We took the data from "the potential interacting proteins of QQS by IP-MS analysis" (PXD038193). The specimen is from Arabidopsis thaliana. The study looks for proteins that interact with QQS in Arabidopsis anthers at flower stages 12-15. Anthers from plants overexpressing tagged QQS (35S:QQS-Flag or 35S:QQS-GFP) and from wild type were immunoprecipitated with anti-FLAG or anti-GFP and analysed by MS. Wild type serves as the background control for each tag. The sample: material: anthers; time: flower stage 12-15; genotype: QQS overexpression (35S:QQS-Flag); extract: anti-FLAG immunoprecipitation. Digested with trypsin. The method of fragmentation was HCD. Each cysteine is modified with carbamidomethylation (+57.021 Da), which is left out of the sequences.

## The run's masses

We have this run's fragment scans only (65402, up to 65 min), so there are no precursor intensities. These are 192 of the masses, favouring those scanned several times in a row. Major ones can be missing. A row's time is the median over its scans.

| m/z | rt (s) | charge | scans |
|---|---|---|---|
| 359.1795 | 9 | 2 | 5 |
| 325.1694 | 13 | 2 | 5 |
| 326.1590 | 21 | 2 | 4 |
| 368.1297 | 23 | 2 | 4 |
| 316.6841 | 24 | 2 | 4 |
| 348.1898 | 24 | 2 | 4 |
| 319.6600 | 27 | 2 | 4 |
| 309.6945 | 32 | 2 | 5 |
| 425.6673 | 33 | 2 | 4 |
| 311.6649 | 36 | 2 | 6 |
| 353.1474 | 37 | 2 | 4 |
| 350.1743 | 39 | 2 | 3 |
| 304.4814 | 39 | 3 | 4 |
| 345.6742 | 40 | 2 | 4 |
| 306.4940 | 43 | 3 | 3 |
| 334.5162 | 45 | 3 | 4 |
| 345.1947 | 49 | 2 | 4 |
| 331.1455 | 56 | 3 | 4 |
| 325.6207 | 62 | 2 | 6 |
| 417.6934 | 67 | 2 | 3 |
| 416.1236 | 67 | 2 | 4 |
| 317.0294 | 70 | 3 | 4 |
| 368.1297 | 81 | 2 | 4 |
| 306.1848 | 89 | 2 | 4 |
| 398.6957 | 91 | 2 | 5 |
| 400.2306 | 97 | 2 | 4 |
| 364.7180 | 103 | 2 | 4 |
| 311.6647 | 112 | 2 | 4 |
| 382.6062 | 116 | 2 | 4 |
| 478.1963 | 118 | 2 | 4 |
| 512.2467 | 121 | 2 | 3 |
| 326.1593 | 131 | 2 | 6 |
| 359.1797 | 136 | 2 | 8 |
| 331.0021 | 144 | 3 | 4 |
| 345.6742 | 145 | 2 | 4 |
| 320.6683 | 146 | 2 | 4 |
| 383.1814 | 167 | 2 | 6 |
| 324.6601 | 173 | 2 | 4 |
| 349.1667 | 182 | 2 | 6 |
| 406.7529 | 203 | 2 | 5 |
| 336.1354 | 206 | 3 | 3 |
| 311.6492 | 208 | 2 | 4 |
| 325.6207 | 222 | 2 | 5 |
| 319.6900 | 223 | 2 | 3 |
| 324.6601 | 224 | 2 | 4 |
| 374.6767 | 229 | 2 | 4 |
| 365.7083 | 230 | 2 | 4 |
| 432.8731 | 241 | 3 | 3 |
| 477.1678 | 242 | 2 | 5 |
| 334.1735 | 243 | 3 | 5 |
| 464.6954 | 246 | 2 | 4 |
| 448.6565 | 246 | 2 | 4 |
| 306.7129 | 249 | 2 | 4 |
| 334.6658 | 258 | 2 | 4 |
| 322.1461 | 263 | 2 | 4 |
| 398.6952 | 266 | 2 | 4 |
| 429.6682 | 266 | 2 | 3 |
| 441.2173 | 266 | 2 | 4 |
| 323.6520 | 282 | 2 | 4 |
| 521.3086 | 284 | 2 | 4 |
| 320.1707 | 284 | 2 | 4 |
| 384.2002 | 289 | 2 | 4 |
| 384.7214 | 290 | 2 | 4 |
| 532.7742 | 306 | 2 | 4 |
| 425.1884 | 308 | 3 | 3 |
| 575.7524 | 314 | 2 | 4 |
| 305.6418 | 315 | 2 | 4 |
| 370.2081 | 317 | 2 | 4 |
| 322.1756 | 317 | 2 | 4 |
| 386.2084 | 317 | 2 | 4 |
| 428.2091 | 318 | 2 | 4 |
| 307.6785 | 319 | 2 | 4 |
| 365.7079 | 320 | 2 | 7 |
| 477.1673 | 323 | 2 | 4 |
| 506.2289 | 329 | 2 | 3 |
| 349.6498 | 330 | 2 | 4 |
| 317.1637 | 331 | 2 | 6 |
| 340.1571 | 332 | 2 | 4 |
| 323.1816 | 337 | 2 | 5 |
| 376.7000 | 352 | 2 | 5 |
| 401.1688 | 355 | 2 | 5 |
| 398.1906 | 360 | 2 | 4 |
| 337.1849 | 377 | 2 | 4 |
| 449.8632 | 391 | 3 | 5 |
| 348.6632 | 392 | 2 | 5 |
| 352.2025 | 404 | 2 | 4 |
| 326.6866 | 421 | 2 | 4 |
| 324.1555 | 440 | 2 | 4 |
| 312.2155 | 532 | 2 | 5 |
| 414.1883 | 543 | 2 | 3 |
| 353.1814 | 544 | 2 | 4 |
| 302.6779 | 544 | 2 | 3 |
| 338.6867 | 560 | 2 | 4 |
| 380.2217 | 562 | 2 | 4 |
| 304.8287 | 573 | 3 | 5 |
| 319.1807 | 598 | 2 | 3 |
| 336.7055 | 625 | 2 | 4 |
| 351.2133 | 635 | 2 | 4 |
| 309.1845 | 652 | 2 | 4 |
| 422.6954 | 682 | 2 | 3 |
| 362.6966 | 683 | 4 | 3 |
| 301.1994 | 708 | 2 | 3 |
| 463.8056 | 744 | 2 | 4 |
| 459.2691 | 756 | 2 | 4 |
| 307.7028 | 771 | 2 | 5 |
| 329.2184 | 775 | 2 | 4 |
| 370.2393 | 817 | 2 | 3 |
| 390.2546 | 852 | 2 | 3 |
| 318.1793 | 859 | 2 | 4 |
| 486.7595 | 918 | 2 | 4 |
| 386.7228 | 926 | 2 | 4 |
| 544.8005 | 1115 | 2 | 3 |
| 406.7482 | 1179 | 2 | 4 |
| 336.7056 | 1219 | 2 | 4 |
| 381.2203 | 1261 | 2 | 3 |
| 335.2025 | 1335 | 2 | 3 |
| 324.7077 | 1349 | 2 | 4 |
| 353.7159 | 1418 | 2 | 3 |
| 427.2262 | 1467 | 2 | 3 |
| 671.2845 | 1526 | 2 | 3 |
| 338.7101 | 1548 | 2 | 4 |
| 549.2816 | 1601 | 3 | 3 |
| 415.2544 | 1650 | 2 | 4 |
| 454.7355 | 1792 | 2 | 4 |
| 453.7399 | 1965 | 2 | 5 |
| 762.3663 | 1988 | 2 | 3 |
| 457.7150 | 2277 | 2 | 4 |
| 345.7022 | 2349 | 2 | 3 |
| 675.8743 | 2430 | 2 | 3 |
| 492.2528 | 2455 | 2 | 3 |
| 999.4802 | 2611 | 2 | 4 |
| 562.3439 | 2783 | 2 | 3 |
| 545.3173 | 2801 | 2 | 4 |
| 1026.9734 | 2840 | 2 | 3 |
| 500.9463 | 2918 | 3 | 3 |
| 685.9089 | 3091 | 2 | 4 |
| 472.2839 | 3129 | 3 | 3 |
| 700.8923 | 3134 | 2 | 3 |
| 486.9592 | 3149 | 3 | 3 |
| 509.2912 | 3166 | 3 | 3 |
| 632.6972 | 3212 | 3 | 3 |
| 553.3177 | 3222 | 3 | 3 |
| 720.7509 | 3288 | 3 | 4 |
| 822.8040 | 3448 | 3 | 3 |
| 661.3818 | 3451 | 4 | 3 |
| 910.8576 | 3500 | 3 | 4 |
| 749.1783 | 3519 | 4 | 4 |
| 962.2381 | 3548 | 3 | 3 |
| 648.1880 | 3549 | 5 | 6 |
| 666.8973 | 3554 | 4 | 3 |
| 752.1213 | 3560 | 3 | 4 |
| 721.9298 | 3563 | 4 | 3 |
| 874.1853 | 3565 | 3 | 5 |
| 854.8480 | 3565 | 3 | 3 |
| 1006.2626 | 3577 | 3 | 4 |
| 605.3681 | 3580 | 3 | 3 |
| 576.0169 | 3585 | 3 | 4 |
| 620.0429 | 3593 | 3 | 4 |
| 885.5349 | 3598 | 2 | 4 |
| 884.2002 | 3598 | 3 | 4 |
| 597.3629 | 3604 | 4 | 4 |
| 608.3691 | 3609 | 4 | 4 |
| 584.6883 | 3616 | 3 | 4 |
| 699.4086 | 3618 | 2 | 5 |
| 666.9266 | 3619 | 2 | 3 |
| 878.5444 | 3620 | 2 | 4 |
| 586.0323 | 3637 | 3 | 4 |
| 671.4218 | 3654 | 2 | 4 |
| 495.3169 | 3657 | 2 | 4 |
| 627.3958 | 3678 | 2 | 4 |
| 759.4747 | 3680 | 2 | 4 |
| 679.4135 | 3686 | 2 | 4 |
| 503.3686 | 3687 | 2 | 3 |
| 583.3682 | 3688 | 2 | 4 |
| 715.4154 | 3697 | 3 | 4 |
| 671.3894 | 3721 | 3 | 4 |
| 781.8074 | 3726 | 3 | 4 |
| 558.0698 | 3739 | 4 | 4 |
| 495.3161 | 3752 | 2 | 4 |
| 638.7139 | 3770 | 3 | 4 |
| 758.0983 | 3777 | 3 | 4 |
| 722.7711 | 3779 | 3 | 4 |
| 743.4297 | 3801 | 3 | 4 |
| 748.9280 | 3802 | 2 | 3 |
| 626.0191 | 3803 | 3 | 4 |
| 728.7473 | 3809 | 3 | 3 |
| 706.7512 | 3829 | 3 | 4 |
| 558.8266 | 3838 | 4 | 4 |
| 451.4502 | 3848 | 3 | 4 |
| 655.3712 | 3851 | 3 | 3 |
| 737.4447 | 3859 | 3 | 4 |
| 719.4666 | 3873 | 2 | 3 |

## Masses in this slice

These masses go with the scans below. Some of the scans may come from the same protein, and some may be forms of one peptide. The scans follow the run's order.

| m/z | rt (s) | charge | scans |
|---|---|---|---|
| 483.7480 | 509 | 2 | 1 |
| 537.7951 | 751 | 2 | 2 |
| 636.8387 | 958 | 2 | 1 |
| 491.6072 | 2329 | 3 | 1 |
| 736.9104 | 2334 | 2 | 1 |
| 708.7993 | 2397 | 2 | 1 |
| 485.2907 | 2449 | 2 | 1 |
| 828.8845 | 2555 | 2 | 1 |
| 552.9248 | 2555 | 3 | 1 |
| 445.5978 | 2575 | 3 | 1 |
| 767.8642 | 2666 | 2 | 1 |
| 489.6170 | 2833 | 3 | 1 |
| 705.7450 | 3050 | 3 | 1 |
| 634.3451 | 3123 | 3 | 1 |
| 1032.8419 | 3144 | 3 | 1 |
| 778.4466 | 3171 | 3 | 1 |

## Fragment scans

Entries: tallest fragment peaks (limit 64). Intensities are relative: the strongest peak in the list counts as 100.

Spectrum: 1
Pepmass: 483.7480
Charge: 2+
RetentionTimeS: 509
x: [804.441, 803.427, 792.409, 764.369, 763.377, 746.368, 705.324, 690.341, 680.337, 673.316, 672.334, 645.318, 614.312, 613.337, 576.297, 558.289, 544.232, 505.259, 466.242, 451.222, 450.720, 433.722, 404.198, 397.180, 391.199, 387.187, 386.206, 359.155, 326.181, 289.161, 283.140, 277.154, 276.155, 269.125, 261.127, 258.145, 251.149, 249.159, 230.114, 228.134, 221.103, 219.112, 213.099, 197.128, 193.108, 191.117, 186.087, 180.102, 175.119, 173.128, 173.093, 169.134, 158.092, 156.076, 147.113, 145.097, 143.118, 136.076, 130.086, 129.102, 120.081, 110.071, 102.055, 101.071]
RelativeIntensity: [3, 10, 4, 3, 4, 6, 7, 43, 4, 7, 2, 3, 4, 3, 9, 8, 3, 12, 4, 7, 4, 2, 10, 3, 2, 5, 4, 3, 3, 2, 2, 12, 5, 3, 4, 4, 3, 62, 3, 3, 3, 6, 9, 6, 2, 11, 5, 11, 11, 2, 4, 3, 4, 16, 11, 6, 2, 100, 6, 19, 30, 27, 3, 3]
Annotation: 101.071 imm(Q) | 102.055 imm(E) | 129.102 y1-H2O | 130.086 y1-NH3 | 136.076 imm(Y) | 145.097 int AT-CO | 147.113 y1 | 158.092 int NA-CO | 173.093 int AT | 186.087 int NA | 228.134 int LN | 230.114 int TQ | 249.159 a2 | 258.145 y2-H2O | 276.155 y2 | 277.154 b2 | 359.155 int TQE | 386.206 y3-H2O | 387.187 y3-NH3 | 391.199 b3 | 505.259 y4 | 558.289 y5-H2O | 576.297 y5 | 672.334 y6-H2O | 673.316 y6-NH3 | 690.341 y6 | 803.427 y7
Suggested sequence: YLNATQEK
Confidence: very high
Protein: S-formylglutathione hydrolase (SFGH, Q8LAS8)

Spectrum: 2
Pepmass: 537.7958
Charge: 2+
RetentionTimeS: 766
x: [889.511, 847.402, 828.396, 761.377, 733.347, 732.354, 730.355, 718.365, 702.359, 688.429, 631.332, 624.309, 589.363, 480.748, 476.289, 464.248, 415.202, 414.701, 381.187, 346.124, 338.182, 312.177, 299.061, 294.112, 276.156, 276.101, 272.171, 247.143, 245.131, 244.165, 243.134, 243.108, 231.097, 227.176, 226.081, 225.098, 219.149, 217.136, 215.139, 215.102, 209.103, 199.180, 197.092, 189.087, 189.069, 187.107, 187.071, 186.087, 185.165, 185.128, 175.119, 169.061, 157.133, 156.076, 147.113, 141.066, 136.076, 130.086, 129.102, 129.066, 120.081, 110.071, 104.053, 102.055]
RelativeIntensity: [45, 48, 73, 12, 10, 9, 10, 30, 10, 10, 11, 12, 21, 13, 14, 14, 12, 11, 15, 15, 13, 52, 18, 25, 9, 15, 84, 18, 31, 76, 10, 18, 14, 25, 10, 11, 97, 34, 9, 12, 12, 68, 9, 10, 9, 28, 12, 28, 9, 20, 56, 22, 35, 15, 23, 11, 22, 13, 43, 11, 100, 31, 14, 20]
Annotation: 169.061 b2-NH3 | 175.119 y1 | 186.087 b2 | 225.098 b3-H2O | 226.081 b3-NH3 | 243.108 b3 | 476.289 y4 | 589.363 y5 | 688.429 y6 | 889.511 y9
Suggested sequence: GQGGSVIVTTR
Confidence: high
Protein: hypothetical protein (AT9943_LOCUS13293, A0A7G2ET34)

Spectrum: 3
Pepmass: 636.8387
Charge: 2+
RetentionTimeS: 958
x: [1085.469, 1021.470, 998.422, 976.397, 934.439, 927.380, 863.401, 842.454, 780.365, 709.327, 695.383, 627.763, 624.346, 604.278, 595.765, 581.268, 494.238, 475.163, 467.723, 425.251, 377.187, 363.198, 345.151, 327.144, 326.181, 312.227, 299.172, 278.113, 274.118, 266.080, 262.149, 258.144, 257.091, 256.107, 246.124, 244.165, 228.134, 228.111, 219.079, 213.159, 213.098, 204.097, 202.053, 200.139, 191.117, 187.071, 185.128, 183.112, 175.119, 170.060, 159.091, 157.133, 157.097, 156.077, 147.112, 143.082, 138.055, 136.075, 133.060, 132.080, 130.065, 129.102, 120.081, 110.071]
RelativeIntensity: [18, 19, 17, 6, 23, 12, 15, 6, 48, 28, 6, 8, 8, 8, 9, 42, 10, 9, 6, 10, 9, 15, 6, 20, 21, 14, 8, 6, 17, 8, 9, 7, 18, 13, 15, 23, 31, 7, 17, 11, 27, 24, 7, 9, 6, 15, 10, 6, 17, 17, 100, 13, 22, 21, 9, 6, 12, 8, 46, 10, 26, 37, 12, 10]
Annotation: 120.081 imm(F) | 129.102 a2 | 133.060 y1 | 157.097 b2 | 187.071 y2-NH3 | 200.139 a3 | 204.097 y2 | 228.134 b3
Suggested sequence: GVAFANKPAAAAAN
Confidence: high
Protein: Malate dehydrogenase, chloroplastic (At3g47520, Q9SN86)

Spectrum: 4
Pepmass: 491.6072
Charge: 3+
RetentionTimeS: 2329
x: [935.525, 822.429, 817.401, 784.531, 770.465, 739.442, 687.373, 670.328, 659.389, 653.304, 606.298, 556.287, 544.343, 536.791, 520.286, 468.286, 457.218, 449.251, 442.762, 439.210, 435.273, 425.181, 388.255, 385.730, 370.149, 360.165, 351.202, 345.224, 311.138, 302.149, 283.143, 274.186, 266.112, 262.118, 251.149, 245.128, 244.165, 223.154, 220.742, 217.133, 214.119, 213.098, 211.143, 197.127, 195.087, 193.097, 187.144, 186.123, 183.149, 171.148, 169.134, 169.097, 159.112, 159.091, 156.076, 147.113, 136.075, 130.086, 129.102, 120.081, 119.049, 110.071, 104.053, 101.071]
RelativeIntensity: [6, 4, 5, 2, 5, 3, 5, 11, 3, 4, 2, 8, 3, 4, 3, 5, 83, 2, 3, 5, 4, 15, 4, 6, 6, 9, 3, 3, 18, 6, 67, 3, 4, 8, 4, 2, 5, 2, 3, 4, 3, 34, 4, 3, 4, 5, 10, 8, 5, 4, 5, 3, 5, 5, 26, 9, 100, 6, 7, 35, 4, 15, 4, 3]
Annotation: 110.071 imm(H) | 129.102 y1-H2O | 130.086 y1-NH3 | 136.075 imm(Y) | 147.113 y1 | 159.112 a2 | 169.097 b2-H2O | 520.286 b5-H2O | 536.791 y9(2+) | 544.343 y5 | 687.373 y12(2+) | 822.429 y7 | 935.525 y8
Suggested sequence: VSTLHLYDIANVK
Confidence: moderate
Protein: Malate dehydrogenase, chloroplastic (At3g47520, Q9SN86), if the peptide is right

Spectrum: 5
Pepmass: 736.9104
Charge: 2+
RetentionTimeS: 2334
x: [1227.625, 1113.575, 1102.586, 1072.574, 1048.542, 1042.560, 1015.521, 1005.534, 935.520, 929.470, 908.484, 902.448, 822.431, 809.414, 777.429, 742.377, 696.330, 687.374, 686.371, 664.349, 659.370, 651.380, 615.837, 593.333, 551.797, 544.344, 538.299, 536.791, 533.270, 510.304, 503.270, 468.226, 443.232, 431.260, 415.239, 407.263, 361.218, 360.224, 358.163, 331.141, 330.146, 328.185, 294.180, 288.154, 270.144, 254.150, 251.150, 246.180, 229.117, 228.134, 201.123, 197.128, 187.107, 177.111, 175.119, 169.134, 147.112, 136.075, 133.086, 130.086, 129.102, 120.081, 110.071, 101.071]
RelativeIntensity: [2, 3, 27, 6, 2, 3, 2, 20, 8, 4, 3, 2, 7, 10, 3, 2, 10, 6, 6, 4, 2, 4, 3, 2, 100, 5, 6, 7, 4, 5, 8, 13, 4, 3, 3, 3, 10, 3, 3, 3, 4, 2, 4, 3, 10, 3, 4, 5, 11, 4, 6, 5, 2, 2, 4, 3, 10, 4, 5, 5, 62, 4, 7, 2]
Annotation: 110.071 imm(H) | 129.102 y1-H2O | 130.086 y1-NH3 | 136.075 imm(Y) | 147.112 y1 | 187.107 b2 | 246.180 y2 | 270.144 b3-H2O | 288.154 b3 | 360.224 y3 | 431.260 y4 | 510.304 a5 | 536.791 y9(2+) | 538.299 b5 | 544.344 y5 | 593.333 y10(2+) | 651.380 b6 | 659.370 y6 | 687.374 y12(2+) | 822.431 y7 | 929.470 b8 | 935.520 y8 | 1042.560 b9 | 1072.574 y9 | 1227.625 b11
Suggested sequence: VSTLHLYDIANVK
Confidence: very high
Protein: Malate dehydrogenase, chloroplastic (At3g47520, Q9SN86)

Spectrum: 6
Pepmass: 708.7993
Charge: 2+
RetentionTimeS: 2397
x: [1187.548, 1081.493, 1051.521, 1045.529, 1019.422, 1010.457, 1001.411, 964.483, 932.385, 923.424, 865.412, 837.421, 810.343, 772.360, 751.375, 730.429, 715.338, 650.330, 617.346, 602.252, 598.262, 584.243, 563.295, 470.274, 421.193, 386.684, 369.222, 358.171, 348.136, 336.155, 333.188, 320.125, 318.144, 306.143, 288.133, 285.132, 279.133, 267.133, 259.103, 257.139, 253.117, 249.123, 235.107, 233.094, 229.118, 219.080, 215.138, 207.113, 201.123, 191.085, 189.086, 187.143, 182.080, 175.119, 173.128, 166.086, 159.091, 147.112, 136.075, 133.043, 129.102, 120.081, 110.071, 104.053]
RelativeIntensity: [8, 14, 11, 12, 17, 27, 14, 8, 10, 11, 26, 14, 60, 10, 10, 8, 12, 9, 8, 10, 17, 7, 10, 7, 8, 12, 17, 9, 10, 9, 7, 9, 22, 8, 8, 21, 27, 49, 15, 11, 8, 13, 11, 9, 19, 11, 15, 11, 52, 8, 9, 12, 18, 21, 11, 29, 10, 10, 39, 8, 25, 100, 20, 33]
Annotation: 104.053 imm(M) | 110.071 imm(H) | 120.081 imm(F) | 133.043 imm(C(cam)) | 166.086 y1 | 249.123 y2-H2O | 257.139 a2 | 267.133 y2 | 285.132 b2 | 320.125 int SMT | 358.171 b6(2+) | 386.684 b7(2+) | 584.243 b5-H2O | 602.252 b5 | 715.338 b6 | 772.360 b7 | 932.385 b8 | 1001.411 b9-H2O | 1019.422 b9
Suggested sequence: HFSETLGCSMTF
Confidence: very high
Protein: S-formylglutathione hydrolase (SFGH, Q8LAS8)

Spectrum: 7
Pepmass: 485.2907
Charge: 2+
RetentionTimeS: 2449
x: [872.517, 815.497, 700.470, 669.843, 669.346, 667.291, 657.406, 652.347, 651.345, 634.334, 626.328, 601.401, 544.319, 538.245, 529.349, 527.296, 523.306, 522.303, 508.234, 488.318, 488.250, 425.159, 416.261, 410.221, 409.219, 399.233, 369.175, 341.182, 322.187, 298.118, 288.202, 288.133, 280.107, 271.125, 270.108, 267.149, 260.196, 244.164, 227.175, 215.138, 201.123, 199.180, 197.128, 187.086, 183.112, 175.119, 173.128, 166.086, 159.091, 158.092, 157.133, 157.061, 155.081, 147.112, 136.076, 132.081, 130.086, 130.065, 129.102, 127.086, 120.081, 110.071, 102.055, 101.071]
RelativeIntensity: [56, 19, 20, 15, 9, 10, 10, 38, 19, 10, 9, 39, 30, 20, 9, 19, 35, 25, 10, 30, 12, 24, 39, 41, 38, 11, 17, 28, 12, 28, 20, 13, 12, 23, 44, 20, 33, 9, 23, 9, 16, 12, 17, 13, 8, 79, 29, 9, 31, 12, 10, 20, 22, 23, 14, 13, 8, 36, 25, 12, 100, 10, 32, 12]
Annotation: 127.086 a2 | 155.081 b2 | 158.092 y1-NH3 | 175.119 y1 | 270.108 b3 | 288.202 y2 | 341.182 a4 | 369.175 b4 | 488.318 y4 | 601.401 y5 | 700.470 y6 | 815.497 y7 | 872.517 y8
Suggested sequence: PGDVISLLR
Confidence: high

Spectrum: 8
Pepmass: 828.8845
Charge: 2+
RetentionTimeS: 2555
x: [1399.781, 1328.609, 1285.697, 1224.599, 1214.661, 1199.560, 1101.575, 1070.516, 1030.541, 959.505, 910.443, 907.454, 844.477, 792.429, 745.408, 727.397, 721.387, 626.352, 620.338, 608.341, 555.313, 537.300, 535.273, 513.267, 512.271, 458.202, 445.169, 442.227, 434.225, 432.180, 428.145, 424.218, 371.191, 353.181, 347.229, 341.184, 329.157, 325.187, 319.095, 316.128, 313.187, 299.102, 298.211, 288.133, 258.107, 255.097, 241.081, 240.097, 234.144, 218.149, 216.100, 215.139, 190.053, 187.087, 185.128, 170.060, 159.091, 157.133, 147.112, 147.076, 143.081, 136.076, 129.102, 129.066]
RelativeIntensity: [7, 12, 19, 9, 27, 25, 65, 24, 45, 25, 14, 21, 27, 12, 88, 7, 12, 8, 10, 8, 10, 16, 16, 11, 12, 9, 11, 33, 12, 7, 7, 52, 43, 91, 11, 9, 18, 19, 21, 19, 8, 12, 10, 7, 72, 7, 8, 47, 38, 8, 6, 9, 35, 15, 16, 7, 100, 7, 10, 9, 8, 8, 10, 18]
Annotation: 129.102 y1-H2O | 136.076 imm(Y) | 143.081 b2 | 147.112 y1 | 159.091 imm(W) | 234.144 y2 | 329.157 b3 | 347.229 y3 | 445.169 int WEE | 458.202 b4 | 620.338 y5 | 721.387 y6 | 792.429 y7 | 907.454 y8 | 1070.516 y9 | 1199.560 y10 | 1328.609 y11
Suggested sequence: AAWEEYDATCLISK
Confidence: very high
Protein: S-formylglutathione hydrolase (SFGH, Q8LAS8)

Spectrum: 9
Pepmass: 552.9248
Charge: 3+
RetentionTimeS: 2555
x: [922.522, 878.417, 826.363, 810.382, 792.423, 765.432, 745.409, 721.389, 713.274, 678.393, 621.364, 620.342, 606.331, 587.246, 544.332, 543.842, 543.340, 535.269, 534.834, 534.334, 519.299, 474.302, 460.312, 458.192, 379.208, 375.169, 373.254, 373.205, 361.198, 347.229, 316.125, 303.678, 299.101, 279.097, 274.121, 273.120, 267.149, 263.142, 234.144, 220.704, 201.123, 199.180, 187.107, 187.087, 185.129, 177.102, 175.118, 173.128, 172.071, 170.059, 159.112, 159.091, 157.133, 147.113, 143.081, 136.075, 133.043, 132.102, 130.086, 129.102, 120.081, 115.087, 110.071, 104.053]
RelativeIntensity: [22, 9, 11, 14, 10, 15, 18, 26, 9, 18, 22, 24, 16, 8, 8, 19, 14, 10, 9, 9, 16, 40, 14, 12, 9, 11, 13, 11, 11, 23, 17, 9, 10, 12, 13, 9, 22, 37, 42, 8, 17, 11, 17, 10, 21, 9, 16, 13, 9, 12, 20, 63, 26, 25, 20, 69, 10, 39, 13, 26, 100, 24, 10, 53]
The same neutral mass as scan 8, at another charge and at about the same time. Recurring here: that scan's b2, y1, y2, y3, y5, y6 and y7.
Annotation: 115.087 a2 | 129.102 y1-H2O | 130.086 y1-NH3 | 133.043 imm(C(cam)) | 136.075 imm(Y) | 143.081 b2 | 147.113 y1 | 159.091 imm(W) | 234.144 y2 | 347.229 y3 | 361.198 y6(2+) | 375.169 int TCL | 460.312 y4 | 587.246 b5 | 620.342 y5 | 721.389 y6 | 792.423 y7
Suggested sequence: AAWEEYDATCLISK
Confidence: very high
Protein: S-formylglutathione hydrolase (SFGH, Q8LAS8)

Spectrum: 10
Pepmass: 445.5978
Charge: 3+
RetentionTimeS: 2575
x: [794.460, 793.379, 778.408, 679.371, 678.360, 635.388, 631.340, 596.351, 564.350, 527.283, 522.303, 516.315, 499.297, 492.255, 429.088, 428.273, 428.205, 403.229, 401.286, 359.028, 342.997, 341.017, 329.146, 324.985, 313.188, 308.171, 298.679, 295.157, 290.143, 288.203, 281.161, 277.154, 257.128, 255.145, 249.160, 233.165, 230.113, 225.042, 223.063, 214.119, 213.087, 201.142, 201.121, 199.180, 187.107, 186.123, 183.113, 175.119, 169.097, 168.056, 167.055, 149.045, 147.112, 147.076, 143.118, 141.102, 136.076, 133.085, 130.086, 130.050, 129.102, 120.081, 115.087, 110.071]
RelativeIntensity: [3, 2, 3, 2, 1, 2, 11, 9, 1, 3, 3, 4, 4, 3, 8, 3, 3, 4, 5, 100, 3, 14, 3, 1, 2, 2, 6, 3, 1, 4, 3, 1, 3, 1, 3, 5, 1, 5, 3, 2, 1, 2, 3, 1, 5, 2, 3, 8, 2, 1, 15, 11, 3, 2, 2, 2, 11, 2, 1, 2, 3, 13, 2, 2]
Annotation: 175.119 y1 | 186.123 y3(2+) | 187.107 a2 | 255.145 y2-NH3 | 298.679 y6(2+) | 329.146 b3 | 499.297 y5 | 527.283 b5 | 596.351 y6
Suggested sequence: DVNVVVIPAGVPR
Confidence: high
Protein: Malate dehydrogenase, chloroplastic (At3g47520, Q9SN86)

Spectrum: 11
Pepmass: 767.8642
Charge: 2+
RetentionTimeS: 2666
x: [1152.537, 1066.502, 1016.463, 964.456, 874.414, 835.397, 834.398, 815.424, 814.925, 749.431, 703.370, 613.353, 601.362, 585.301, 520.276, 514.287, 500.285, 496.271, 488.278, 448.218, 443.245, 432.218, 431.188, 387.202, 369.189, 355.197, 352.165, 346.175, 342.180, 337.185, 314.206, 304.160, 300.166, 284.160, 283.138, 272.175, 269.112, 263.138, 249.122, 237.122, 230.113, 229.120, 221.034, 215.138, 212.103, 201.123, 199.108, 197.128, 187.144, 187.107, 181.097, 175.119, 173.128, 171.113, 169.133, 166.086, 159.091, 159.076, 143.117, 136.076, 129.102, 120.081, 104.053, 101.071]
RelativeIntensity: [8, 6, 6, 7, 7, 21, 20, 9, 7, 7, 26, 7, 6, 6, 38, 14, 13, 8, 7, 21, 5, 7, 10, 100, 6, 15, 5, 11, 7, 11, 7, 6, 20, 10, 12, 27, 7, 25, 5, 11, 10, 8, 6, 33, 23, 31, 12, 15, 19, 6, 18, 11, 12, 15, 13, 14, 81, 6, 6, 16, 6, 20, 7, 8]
Annotation: 120.081 imm(F) | 166.086 y1 | 187.144 a2 | 197.128 b2-H2O | 215.138 b2 | 237.122 y2 | 314.206 b3 | 431.188 y4-NH3 | 443.245 b4 | 448.218 y4 | 496.271 b5-H2O | 514.287 b5 | 613.353 b6
Suggested sequence: TLVEAVAENCPNAF
Confidence: very high
Protein: Malate dehydrogenase, chloroplastic (At3g47520, Q9SN86)

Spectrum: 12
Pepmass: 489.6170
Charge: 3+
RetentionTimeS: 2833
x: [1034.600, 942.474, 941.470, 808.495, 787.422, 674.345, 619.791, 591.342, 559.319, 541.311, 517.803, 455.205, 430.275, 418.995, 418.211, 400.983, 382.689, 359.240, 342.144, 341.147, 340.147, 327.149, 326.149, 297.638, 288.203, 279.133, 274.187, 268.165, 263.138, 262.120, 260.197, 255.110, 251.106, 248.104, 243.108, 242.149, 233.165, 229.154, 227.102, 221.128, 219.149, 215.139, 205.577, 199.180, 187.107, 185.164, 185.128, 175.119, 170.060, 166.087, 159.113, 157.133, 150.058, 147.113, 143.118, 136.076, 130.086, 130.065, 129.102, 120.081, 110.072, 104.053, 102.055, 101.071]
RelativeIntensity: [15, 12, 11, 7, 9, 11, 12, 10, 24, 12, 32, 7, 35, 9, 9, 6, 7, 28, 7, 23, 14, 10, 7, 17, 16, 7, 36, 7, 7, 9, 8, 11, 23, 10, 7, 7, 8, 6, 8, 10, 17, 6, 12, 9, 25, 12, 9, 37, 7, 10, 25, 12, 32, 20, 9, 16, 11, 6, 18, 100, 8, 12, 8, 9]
Annotation: 101.071 imm(Q) | 102.055 imm(E) | 110.072 imm(H) | 120.081 imm(F) | 129.102 y1-H2O | 130.086 y1-NH3 | 147.113 y1 | 159.113 a2 | 187.107 b2 | 260.197 y2 | 268.165 b3-H2O | 517.803 y9(2+) | 591.342 y10(2+) | 1034.600 y9
Suggested sequence: VSVFPELQHGLLK
Confidence: very high
Protein: DnaJ homolog subfamily C GRV2 (GRV2, F4IVL6)

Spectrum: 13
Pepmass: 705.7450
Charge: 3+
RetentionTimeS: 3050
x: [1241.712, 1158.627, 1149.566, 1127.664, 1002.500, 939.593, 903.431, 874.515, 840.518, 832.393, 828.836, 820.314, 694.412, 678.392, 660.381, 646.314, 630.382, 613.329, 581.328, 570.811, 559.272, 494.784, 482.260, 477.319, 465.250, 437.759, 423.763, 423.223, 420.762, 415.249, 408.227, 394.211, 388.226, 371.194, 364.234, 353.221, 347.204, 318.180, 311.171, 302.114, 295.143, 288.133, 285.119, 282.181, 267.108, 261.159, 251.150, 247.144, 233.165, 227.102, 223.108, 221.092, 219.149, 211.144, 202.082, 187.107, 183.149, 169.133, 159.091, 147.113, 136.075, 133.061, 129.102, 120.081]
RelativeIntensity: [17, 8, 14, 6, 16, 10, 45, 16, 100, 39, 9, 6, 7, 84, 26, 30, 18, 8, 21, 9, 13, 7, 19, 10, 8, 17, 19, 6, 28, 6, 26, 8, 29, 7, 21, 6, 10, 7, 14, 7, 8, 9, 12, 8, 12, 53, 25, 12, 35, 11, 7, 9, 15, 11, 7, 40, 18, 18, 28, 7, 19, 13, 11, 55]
Annotation: 129.102 y1-H2O | 147.113 y1 | 251.150 b2 | 282.181 int PIA | 311.171 int NPV | 364.234 b3 | 371.194 int AAEV | 388.226 b7(2+) | 420.762 y8(2+) | 437.759 b8(2+) | 477.319 b4 | 482.260 int PIAAE | 494.784 b9(2+) | 581.328 int PIAAEV | 630.382 y6 | 660.381 b6-H2O | 678.392 b6 | 840.518 y8 | 874.515 b8 | 939.593 y9 | 1127.664 y11 | 1158.627 b11-H2O | 1241.712 y12
Suggested sequence: IHIISNPVNSTVPIAAEVLK
Confidence: very high
Protein: Malate dehydrogenase, chloroplastic (At3g47520, Q9SN86)

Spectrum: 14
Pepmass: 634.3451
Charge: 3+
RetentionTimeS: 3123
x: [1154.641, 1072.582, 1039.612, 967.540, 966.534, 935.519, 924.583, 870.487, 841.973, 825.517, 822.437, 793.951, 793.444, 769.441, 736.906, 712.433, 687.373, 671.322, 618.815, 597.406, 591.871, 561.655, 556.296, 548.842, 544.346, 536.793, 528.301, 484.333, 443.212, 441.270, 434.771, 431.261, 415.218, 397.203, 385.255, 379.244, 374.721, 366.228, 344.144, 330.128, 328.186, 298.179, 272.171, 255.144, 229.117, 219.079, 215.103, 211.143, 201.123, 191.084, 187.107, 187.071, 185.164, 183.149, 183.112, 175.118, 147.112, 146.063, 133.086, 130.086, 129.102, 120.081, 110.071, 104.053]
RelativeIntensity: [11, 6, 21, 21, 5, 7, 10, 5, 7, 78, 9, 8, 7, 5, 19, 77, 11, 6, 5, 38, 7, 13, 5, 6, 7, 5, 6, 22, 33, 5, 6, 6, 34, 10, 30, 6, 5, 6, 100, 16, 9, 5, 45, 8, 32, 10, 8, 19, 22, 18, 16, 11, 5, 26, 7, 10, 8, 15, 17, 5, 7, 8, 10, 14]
Relative to scan 5, this peptide measures about 428.21 Da heavier. Shared peaks include scan 5's y1, y4, y5, y7, y8, y9, y9(2+) and y12(2+).
Annotation: 104.053 imm(M) | 110.071 imm(H) | 129.102 y1-H2O | 130.086 y1-NH3 | 147.112 y1 | 191.084 a2 | 219.079 b2 | 431.261 y4 | 536.793 y9(2+) | 544.346 y5 | 561.655 y15(3+) | 687.373 y12(2+) | 736.906 y13(2+) | 793.444 y14(2+) | 793.951 y14(2+) M+1 | 822.437 y7 | 841.973 y15(2+) | 935.519 y8 | 1072.582 y9
Suggested sequence: MSPLVSTLHLYDIANVK
Confidence: high
Protein: Malate dehydrogenase, chloroplastic (At3g47520, Q9SN86)

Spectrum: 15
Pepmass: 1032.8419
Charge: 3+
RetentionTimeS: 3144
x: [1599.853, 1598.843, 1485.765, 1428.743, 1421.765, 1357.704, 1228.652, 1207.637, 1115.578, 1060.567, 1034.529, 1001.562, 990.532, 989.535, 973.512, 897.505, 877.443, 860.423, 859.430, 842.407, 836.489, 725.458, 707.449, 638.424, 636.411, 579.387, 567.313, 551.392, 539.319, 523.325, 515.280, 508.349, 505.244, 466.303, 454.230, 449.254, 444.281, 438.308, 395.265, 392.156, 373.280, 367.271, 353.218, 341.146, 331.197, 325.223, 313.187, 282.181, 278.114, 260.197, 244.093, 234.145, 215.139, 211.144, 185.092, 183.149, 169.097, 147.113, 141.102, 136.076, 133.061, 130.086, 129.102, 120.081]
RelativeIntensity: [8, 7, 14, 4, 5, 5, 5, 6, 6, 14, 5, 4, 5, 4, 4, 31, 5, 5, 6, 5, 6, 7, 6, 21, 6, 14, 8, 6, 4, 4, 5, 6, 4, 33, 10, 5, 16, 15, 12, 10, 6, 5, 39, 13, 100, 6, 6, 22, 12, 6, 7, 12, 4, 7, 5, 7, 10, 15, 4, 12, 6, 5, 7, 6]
Annotation: 120.081 imm(F) | 129.102 y1-H2O | 130.086 y1-NH3 | 136.076 imm(Y) | 147.113 y1 | 183.149 int LP-CO | 185.092 int PS | 211.144 int LP | 215.139 int TI | 234.145 y2 | 244.093 int DQ | 278.114 b2 | 313.187 y3-H2O | 331.197 y3 | 341.146 int PDQ | 392.156 b3 | 444.281 y4 | 449.254 y8(2+) | 454.230 int PDQL | 505.244 b4 | 567.313 int PDQLL | 859.430 b8-H2O | 860.423 b8-NH3 | 877.443 b8 | 897.505 y8 | 990.532 b9 | 1060.567 y9 | 1207.637 y10
Suggested sequence: YNNLSATILIDQGENDQFYPDQLLPSK
Confidence: high
Protein: S-formylglutathione hydrolase (SFGH, Q8LAS8)
Further peaks fit a co-eluting peptide: APIAILGAEIDQM[Oxidation]SPPALLK, 2+, precursor 1032.58. Ions: 169.097 b2 | 260.197 y2 | 282.181 b3 | 353.218 b4 | 373.280 y3 | 466.303 b5 | 579.387 b6 | 636.411 b7 | 638.424 y6 | 707.449 b8 | 725.458 y7 | 836.489 b9 | 1115.578 y10 | 1357.704 y12 | 1428.743 y13 | 1485.765 y14 | 1598.843 y15

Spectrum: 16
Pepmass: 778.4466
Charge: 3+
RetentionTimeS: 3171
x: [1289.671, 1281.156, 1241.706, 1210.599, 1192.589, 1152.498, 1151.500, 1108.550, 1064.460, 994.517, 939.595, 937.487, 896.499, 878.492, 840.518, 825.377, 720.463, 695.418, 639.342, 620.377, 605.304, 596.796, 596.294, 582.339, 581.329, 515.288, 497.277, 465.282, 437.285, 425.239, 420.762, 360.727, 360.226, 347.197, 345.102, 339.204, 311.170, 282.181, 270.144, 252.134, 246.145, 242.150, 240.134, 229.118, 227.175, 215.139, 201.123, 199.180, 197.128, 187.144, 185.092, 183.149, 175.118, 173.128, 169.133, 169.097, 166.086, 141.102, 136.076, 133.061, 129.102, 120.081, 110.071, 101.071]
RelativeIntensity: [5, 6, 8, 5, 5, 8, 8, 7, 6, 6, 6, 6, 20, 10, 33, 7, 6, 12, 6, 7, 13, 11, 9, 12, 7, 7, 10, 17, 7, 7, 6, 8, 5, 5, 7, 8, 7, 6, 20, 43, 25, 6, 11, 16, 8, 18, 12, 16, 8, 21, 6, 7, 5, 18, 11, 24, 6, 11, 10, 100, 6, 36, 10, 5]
Against scan 13, this peptide measures about 218.10 Da heavier. The peaks in common include that scan's y8, y8(2+), y9 and y12. Moved by the same mass, divided by the ion's charge: that scan's b3 to 582.339 (b5 here), b4 to 695.418 (b6 here), b6 to 896.499 (b8 here), b7(2+) to 497.277 (b9(2+) here).
Annotation: 110.071 imm(H) | 120.081 imm(F) | 129.102 y1-H2O | 282.181 int PIA | 311.170 int NPV | 420.762 y8(2+) | 497.277 b9(2+) | 581.329 int PIAAEV | 582.339 b5 | 695.418 b6 | 840.518 y8 | 878.492 b8-H2O | 896.499 b8 | 939.595 y9 | 1241.706 y12
Suggested sequence: AFIHIISNPVNSTVPIAAEVLK
Confidence: high
Protein: Malate dehydrogenase, chloroplastic (At3g47520, Q9SN86)

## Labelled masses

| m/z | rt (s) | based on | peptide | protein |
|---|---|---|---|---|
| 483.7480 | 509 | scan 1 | YLNATQEK | SFGH |
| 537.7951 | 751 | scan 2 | GQGGSVIVTTR | hypothetical protein (A0A7G2ET34) |
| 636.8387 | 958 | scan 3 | GVAFANKPAAAAAN | At3g47520 |
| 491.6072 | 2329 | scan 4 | VSTLHLYDIANVK (uncertain) | At3g47520, if the peptide is right |
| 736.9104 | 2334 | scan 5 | VSTLHLYDIANVK | At3g47520 |
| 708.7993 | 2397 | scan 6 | HFSETLGCSMTF | SFGH |
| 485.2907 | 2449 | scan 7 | PGDVISLLR | - |
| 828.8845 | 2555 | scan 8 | AAWEEYDATCLISK | SFGH |
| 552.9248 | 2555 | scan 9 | AAWEEYDATCLISK | SFGH |
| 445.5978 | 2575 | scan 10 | DVNVVVIPAGVPR | At3g47520 |
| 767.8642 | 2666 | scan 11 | TLVEAVAENCPNAF | At3g47520 |
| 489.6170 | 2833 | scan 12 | VSVFPELQHGLLK | GRV2 |
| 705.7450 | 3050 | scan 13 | IHIISNPVNSTVPIAAEVLK | At3g47520 |
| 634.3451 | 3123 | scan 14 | MSPLVSTLHLYDIANVK | At3g47520 |
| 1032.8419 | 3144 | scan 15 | YNNLSATILIDQGENDQFYPDQLLPSK | SFGH |
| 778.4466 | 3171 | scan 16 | AFIHIISNPVNSTVPIAAEVLK | At3g47520 |

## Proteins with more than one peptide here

- Scans 1, 6, 8, 9 and 15: 4 peptides of S-formylglutathione hydrolase (SFGH, Q8LAS8). These scans cover residues 23-34, 109-116 and 200-240 of its 284 residues.
- Scans 3, 5, 10, 11, 13, 14 and 16: 7 peptides of Malate dehydrogenase, chloroplastic (At3g47520, Q9SN86). These scans cover residues 104-120, 150-162, 181-214 and 390-403 of its 403 residues. Scan 4 may belong here too.